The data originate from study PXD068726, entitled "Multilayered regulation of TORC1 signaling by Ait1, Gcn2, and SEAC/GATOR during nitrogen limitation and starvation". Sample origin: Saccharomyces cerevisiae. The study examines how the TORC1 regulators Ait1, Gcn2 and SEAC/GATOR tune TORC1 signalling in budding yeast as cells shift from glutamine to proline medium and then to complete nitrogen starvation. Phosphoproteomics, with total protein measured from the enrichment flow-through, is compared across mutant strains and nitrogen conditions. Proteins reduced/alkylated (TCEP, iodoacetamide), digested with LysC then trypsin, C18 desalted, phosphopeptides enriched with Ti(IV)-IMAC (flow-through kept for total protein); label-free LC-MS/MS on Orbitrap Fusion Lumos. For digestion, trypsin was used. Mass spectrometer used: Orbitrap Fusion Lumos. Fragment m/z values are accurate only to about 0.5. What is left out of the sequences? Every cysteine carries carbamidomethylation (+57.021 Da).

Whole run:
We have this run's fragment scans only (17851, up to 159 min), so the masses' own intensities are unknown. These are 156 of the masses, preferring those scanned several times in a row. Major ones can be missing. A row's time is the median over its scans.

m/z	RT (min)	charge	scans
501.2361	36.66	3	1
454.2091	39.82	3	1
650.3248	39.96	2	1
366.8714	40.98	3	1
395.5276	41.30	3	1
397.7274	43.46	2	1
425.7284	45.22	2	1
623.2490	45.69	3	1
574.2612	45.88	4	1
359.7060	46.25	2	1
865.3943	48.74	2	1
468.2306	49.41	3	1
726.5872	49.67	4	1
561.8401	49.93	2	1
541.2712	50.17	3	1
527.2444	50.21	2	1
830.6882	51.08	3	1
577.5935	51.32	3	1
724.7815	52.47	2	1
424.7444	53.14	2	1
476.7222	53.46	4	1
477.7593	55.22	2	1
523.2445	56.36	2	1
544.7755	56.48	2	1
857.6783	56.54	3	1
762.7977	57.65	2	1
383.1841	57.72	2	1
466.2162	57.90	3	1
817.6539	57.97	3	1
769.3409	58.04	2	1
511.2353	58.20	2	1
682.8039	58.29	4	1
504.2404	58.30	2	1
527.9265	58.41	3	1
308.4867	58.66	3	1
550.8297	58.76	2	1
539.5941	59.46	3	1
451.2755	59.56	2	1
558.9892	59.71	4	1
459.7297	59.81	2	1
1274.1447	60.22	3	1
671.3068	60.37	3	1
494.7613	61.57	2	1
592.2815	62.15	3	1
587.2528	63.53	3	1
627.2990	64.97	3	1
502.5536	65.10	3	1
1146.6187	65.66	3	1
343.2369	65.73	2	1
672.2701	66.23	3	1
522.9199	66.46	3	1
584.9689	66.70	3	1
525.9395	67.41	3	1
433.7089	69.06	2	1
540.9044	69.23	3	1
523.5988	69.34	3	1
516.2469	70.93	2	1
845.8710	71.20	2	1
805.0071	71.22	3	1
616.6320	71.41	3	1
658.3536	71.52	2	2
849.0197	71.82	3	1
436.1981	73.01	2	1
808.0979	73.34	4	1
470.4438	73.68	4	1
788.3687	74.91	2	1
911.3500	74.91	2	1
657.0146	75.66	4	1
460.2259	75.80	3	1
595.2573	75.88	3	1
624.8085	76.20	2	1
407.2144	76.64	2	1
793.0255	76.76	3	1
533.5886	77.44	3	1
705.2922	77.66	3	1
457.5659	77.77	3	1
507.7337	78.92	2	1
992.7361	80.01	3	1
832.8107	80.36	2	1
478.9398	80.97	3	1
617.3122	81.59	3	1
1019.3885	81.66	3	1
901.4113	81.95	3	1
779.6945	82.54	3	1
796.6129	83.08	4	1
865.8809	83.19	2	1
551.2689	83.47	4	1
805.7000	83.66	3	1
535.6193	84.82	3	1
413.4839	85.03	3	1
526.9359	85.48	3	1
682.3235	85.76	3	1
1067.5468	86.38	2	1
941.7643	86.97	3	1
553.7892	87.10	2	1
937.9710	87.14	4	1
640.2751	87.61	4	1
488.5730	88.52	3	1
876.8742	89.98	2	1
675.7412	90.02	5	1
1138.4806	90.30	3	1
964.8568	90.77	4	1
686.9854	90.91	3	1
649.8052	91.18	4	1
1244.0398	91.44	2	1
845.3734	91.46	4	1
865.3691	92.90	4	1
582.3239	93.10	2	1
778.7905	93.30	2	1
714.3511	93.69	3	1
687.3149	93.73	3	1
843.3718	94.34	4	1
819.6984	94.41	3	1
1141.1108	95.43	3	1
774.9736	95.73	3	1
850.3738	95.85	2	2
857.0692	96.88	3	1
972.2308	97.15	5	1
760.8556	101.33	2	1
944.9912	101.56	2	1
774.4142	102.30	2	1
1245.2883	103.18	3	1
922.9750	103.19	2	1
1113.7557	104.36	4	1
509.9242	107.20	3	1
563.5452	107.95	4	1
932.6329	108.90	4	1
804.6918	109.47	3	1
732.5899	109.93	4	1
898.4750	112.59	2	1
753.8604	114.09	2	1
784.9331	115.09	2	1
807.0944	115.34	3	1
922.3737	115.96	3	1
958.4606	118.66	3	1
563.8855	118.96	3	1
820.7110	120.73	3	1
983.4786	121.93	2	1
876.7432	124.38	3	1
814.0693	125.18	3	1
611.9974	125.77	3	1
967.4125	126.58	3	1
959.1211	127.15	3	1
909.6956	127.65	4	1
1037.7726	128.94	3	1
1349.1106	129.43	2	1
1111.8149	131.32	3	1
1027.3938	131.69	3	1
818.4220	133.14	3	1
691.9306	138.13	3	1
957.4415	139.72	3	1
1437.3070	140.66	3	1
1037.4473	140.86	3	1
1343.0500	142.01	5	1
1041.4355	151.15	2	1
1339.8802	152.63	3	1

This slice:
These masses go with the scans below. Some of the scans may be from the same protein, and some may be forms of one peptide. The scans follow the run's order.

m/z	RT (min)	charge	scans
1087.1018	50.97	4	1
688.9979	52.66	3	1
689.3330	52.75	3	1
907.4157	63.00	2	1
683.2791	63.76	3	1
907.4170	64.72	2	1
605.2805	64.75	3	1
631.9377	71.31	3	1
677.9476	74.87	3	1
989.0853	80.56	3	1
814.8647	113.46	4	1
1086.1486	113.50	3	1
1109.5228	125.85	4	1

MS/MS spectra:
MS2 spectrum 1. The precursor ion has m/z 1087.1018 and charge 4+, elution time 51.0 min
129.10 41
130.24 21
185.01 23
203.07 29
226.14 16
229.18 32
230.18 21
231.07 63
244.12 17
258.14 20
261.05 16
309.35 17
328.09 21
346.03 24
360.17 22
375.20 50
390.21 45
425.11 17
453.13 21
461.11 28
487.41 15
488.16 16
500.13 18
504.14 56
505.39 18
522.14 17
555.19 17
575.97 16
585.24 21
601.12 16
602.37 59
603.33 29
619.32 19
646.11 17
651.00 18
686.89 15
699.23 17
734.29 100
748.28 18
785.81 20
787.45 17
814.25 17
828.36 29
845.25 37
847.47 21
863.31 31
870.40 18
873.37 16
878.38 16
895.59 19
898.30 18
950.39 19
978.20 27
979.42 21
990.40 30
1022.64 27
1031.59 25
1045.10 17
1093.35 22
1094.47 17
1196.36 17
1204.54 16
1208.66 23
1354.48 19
Hits:
1. DKDGDDDNDNDDDDEDDHNSEGDDDDDDDDDEDDNNEK: 0.90
From: Pheromone-processing carboxypeptidase KEX1 (KEX1, P09620)
Assigned peaks: y1-18 (129.10), b2-18 (226.14), b2 (244.12), y2-18 (258.14), y3 (390.21), y4 (504.14), y5 (619.32), b6 (646.11), y6 (734.29), y7-18 (845.25), b15(2+) (847.47), y7 (863.31), y8 (978.20), b9 (990.40), y9 (1093.35), y9 isotope (1094.47)

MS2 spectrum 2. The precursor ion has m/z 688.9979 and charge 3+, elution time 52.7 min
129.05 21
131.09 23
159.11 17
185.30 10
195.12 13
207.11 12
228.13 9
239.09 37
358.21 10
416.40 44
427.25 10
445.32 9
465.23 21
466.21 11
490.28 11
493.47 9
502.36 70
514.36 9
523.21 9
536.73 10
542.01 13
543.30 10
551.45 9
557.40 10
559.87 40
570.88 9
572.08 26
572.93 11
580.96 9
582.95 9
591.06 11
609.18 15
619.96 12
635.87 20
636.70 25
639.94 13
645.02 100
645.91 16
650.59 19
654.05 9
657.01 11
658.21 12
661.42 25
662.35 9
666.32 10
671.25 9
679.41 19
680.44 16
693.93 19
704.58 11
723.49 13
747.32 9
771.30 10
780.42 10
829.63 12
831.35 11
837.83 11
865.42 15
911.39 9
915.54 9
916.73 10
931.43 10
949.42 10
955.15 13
Hits:
1. HTILVDPNNRQHDS[Phospho]PNK: 0.99
From: Pheromone-processing carboxypeptidase KEX1 (KEX1, P09620)
Assigned peaks: y1-18 (129.05), b2 (239.09), y3 (358.21), y4-98 (427.25), b4 (465.23), b9(2+) (502.36), b10(2+) (580.96), b6-18 (661.42), b6-18 isotope (662.35), b6 or y6-98 (679.41), y11(2+) (693.93)

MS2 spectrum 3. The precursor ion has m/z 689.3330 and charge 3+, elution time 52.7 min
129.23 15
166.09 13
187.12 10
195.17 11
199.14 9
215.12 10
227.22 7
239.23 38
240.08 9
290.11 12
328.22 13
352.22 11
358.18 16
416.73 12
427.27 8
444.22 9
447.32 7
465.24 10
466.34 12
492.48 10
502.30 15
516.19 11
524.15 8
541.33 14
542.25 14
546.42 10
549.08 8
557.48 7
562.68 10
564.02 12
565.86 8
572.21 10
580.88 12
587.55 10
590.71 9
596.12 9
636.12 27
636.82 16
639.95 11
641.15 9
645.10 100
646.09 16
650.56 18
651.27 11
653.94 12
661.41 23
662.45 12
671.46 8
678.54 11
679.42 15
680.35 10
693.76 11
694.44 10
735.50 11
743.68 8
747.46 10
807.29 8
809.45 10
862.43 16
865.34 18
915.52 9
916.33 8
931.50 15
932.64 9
Hits:
1. HTILVDPNNRQHDS[Phospho]PNK selected as M+1: 0.99
From: Pheromone-processing carboxypeptidase KEX1 (KEX1, P09620)
Assigned peaks: b2 (239.23), b3 (352.22), y3 (358.18), y4-98 (427.27), b4-18 (447.32), b4 (465.24), b5-18 (546.42), b10(2+) (580.88), b11(2+) or y10(2+) (645.10), b6-18 (661.41), b6-18 isotope (662.45), b6 or y6-98 (679.42), y11(2+) (693.76), y7-98 (807.29)

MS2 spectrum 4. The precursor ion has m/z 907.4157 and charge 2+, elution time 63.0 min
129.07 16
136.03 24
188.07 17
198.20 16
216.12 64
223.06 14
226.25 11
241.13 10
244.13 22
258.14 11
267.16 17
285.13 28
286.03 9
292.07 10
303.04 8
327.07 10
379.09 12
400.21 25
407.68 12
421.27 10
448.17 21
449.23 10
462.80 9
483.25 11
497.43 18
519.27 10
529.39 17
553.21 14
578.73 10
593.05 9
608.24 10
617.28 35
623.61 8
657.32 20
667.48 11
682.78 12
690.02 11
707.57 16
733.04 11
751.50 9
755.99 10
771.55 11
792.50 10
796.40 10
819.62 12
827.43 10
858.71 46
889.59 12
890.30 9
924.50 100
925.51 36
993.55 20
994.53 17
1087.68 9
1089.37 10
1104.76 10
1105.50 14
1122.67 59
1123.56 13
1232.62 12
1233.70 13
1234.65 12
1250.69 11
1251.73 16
Hits:
1. NTSYQES[Phospho]PGLQERPK: 0.99
From: Chaotic nuclear migration protein 67 (CNM67, P53865)
Assigned peaks: y1-18 (129.07), imm Y (136.03), a2 (188.07), b2 (216.12), y2 (244.13), b3-18 (285.13), b3 (303.04), y3 (400.21), b4-18 (448.17), y8(2+) (462.80), y9-98(2+) (497.43), y4 (529.39), y5 (657.32), y7 (827.43), precursor-98(2+) (858.71), b7 (890.30), y8 (924.50), y8 isotope (925.51), y9-98 (993.55), y10-98 (1122.67), y10-98 isotope (1123.56), y11-98 (1250.69)

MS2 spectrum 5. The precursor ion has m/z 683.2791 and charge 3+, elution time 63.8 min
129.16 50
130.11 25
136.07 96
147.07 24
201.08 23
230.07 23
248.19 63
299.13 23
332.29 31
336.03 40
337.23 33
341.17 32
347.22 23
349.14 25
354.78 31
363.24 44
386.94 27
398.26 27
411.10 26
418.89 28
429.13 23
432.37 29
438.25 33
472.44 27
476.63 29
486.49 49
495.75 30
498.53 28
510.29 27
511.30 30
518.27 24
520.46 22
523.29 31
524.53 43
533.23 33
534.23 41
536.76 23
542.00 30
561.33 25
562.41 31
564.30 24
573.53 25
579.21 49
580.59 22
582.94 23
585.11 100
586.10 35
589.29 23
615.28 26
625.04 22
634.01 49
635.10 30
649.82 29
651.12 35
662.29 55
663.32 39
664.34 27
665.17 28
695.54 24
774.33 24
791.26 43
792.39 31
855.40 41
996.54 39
Hits:
1. KEDINDS[Phospho]PDVEM[Oxidation]TESDK: 0.99
From: SAGA complex/NuA4 acetyltransferase complex subunit TRA1 (TRA1, P38811)
Assigned peaks: y1-18 (129.16), y1 (147.07), a2 (230.07), y3 (349.14), b4 (486.49), y5-18 (561.33), y5 (579.21), y7 (855.40)

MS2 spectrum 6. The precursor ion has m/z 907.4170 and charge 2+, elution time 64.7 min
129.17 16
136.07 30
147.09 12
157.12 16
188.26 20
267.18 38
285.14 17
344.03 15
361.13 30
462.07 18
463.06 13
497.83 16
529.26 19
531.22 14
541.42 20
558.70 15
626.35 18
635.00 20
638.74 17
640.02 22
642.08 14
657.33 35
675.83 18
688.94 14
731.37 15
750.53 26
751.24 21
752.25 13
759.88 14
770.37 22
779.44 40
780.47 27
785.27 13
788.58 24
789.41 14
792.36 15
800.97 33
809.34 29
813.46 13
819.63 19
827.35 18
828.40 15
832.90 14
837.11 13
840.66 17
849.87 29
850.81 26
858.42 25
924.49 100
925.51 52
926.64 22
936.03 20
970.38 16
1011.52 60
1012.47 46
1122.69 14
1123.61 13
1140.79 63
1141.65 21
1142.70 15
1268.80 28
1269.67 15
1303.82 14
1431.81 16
The same precursor as scan 4, but 2 min later. A modification may sit on another residue here, which would move the fragments between the two sites. Shared peaks include scan 4's y4, y5, y7 and y8.
Hits:
1. NT[Phospho]SYQESPGLQERPK: 0.85
2. NTS[Phospho]YQESPGLQERPK: 0.15
From: Chaotic nuclear migration protein 67 (CNM67, P53865)
Assigned peaks, assuming the first: y1-18 (129.17), imm Y (136.07), y1 (147.09), b3-98 (285.14), y4 (529.26), y11(2+) (635.00), y5 (657.33), y13(2+) (759.88), y6 (770.37), b6-18 or b14-98(2+) (785.27), b7-98 (792.36), y7 (827.35), precursor-98(2+) (858.42), y8 (924.49), y8 isotope (925.51), b8-17 (970.38), y9 (1011.52), y9 isotope (1012.47), y10 (1140.79), y10 isotope (1141.65), y12 (1431.81)

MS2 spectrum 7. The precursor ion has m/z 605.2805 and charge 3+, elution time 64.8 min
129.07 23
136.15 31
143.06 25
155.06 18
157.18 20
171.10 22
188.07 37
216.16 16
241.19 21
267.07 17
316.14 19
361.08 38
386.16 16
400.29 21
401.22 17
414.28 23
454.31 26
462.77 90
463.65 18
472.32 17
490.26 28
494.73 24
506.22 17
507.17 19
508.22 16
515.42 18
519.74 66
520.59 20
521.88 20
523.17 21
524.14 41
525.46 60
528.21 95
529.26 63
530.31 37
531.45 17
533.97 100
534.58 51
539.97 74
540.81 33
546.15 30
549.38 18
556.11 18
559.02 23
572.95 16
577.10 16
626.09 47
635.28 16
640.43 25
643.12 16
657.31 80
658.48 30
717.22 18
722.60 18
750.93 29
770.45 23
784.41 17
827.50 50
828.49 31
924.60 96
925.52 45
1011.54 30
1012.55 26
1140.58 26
The same neutral mass as scan 6, at another charge and at about the same time. A modification may sit on another residue here, which would move the fragments between the two sites. Shared peaks include scan 6's y4, y5, y6, y7, y8, y9, y10 and y11(2+).
Hits:
1. NTS[Phospho]YQESPGLQERPK: 0.80
2. NTSY[Phospho]QESPGLQERPK: 0.10
3. NT[Phospho]SYQESPGLQERPK: 0.05
From: Chaotic nuclear migration protein 67 (CNM67, P53865)
Assigned peaks, assuming the first: y1-18 (129.07), imm Y (136.15), a2 (188.07), b2 (216.16), y3 (400.29), y7(2+) (414.28), y8(2+) (462.77), y9(2+) (506.22), b9(2+) (523.17), y4 (529.26), b4 (546.15), precursor-98(3+) (572.95), y11(2+) (635.28), b11(2+) (643.12), y5 (657.31), y5 isotope (658.48), y13-98(2+) (750.93), y6 (770.45), y7 (827.50), y7 isotope (828.49), y8 (924.60), y8 isotope (925.52), y9 (1011.54), y10 (1140.58)

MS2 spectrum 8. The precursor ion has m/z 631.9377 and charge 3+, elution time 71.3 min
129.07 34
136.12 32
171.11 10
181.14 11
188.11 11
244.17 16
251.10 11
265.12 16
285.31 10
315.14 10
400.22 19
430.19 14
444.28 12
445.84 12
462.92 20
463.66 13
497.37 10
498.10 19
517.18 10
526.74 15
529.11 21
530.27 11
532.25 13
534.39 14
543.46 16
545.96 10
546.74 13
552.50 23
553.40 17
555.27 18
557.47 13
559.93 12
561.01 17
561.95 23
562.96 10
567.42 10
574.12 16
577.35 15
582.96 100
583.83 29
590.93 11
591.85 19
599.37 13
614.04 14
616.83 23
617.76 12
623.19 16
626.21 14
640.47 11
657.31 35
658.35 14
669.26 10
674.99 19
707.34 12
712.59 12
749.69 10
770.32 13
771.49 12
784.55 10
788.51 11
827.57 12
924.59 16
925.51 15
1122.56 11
Relative to scan 6, the neutral mass is about 79.97 Da heavier. The peaks in common include that scan's y5, y6, y7 and y8. Shifted by that mass, divided by the ion's charge: scan 6's y11(2+) to 674.99.
Hits:
1. NT[Phospho]SYQES[Phospho]PGLQERPK: 0.60
2. NTS[Phospho]YQES[Phospho]PGLQERPK: 0.35
From: Chaotic nuclear migration protein 67 (CNM67, P53865)
Assigned peaks, assuming the first: y1-18 (129.07), imm Y (136.12), y2 (244.17), y4(2+) (265.12), y3 (400.22), y8(2+) (462.92), y9-98(2+) (497.37), b4-17 (529.11), b8(2+) (534.39), y9(2+) (546.74), precursor-98(3+) (599.37), y5 (657.31), y5 isotope (658.35), y11(2+) (674.99), y12-98(2+) (707.34), y6 (770.32), y7 (827.57), y8 (924.59), y10-98 (1122.56)

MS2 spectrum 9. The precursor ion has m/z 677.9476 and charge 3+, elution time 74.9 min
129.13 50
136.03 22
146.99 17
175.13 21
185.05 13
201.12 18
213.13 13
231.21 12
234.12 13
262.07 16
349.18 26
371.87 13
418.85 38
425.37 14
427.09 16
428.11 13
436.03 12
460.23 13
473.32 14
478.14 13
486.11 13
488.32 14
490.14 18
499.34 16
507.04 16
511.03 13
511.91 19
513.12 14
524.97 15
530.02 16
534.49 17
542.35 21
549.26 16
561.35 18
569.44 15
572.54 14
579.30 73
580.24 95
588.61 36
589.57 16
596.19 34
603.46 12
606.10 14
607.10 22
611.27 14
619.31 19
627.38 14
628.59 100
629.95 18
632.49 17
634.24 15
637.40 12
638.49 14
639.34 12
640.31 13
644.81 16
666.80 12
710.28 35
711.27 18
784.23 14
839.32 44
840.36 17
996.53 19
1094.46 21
Compared with scan 5, this peptide measures about 15.99 Da lighter. Shared peaks include scan 5's y1, y3 and y5. Shifted by that mass: that scan's y7 to 839.32.
Hits:
1. KEDINDS[Phospho]PDVEMTESDK: 0.99
From: SAGA complex/NuA4 acetyltransferase complex subunit TRA1 (TRA1, P38811)
Assigned peaks: y1-18 (129.13), y1 (146.99), y3(2+) (175.13), y2 (262.07), y3 (349.18), y4-18 (460.23), y4 (478.14), b8(2+) (490.14), y5 (579.30), y6 (710.28), y6 isotope (711.27), y7 (839.32), y7 isotope (840.36), b9 (1094.46)

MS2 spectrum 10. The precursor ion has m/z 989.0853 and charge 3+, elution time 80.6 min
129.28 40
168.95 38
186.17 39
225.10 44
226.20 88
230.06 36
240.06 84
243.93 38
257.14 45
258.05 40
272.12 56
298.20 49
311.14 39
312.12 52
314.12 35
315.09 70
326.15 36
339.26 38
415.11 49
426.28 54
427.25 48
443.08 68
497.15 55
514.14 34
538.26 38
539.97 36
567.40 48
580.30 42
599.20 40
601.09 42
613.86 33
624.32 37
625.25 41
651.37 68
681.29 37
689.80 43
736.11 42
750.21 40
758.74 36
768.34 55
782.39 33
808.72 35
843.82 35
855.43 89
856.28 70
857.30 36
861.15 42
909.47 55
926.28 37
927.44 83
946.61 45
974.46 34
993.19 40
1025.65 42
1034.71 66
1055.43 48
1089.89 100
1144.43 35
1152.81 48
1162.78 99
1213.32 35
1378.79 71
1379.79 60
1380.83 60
Hits:
1. ANEQASAQPTDEHTS[Phospho]PDISIEDCNGAK: 0.45
2. ANEQASAQPTDEHTSPDIS[Phospho]IEDCNGAK: 0.25
3. ANEQASAQPTDEHT[Phospho]SPDISIEDCNGAK: 0.10
From: Chaotic nuclear migration protein 67 (CNM67, P53865), if the peptide is right
Assigned peaks, assuming the first: b2 (186.17), y3-18 (257.14), b3 (315.09), b4 (443.08), b5 (514.14), b6 (601.09), y9 (993.19), y18(2+) or y19-98(2+) (1034.71)

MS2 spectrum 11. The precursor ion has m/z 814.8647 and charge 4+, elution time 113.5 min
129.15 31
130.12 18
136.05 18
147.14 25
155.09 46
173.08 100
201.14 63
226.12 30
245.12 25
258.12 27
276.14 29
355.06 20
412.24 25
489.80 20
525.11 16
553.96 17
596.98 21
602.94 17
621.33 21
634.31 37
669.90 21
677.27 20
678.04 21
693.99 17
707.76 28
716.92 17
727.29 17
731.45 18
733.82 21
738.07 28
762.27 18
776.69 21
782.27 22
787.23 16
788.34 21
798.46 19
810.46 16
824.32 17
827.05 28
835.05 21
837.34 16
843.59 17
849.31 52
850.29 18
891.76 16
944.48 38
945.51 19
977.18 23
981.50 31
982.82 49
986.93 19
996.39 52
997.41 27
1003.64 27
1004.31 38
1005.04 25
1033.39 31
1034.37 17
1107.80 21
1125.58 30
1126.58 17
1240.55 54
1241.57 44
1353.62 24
Hits:
1. AEQGDLDS[Phospho]PKEPQADELLDEFSKNDEEK: 0.99
From: SAGA complex/NuA4 acetyltransferase complex subunit TRA1 (TRA1, P38811)
Assigned peaks: y1-18 (129.15), y1 (147.14), a2 (173.08), b2 (201.14), y2-18 (258.12), y2 (276.14), y5 (634.31), y17(3+) (669.90), y6 (762.27), y13(2+) or b8-98 (798.46), precursor-18(4+) (810.46), y21(3+) (843.59), y7 (849.31), y7 isotope (850.29), y15(2+) (891.76), y8 (996.39), y8 isotope (997.41), y17(2+) (1004.31), y9 (1125.58), y9 isotope (1126.58), y10 (1240.55), y10 isotope (1241.57), y11 (1353.62)

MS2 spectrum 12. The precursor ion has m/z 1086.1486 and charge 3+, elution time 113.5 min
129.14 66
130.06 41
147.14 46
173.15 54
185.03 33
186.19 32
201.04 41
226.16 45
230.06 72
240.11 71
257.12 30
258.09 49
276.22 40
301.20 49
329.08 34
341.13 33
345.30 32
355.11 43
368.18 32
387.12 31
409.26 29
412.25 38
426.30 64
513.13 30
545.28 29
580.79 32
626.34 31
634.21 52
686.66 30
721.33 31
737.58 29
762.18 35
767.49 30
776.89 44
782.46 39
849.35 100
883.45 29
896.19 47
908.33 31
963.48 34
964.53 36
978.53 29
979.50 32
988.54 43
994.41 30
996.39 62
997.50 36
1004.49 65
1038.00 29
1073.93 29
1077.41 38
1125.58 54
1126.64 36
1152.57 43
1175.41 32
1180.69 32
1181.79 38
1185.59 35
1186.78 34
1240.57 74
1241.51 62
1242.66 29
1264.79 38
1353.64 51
The same neutral mass as scan 11, in a different charge state and at about the same time. Shared peaks include that scan's y1, y2, y5, y7, y8, y9, y10 and y11.
Hits:
1. AEQGDLDS[Phospho]PKEPQADELLDEFSKNDEEK: 0.99
From: SAGA complex/NuA4 acetyltransferase complex subunit TRA1 (TRA1, P38811)
Assigned peaks: y1-18 (129.14), y1 (147.14), a2 (173.15), b2 (201.04), y2 (276.22), a3 (301.20), b3 (329.08), b4-18 (368.18), y5 (634.21), b15-98(2+) (782.46), y7 (849.35), b16(2+) or b8 (896.19), y8-18 (978.53), b26(3+) (994.41), y8 (996.39), y8 isotope (997.50), y9 (1125.58), y9 isotope (1126.64), y10 (1240.57), y10 isotope (1241.51), y21(2+) (1264.79), y11 (1353.64)

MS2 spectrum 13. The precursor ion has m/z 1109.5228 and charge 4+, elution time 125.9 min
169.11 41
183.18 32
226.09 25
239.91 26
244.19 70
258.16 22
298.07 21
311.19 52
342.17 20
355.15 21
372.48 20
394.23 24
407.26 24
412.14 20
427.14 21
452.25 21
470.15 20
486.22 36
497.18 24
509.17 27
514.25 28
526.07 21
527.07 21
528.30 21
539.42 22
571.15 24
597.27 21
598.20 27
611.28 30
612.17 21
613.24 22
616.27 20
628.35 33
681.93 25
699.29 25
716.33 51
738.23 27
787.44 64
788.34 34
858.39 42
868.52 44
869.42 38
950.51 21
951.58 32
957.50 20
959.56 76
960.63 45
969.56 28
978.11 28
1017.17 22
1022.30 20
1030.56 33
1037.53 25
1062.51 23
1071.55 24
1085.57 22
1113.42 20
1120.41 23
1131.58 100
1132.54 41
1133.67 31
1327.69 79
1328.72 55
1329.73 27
Hits: unidentified

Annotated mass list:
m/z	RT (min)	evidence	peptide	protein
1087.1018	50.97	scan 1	DKDGDDDNDNDDDDEDDHNSEGDDDDDDDDDEDDNNEK	KEX1
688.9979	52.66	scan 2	HTILVDPNNRQHDS[Phospho]PNK	KEX1
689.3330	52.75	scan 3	HTILVDPNNRQHDS[Phospho]PNK selected as M+1	KEX1
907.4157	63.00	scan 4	NTSYQES[Phospho]PGLQERPK	CNM67
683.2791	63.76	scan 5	KEDINDS[Phospho]PDVEM[Oxidation]TESDK	TRA1
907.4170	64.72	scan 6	NT[Phospho]SYQESPGLQERPK (site uncertain)	CNM67
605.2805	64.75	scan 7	NTS[Phospho]YQESPGLQERPK (site uncertain)	CNM67
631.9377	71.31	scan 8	NT[Phospho]SYQES[Phospho]PGLQERPK (site uncertain)	CNM67
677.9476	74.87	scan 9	KEDINDS[Phospho]PDVEMTESDK	TRA1
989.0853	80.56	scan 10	ANEQASAQPTDEHTS[Phospho]PDISIEDCNGAK (only a guess)	CNM67, if the peptide is right
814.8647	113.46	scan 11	AEQGDLDS[Phospho]PKEPQADELLDEFSKNDEEK	TRA1
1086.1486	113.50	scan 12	AEQGDLDS[Phospho]PKEPQADELLDEFSKNDEEK	TRA1
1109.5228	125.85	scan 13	unlabelled	-

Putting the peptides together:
- Scans 1, 2 and 3: 2 peptides of Pheromone-processing carboxypeptidase KEX1 (KEX1, P09620). These scans cover residues 545-582 and 647-663 of its 729 residues.
- Scans 5, 9, 11 and 12: 2 peptides of SAGA complex/NuA4 acetyltransferase complex subunit TRA1 (TRA1, P38811). These scans cover residues 165-192 and 536-552 of its 3744 residues.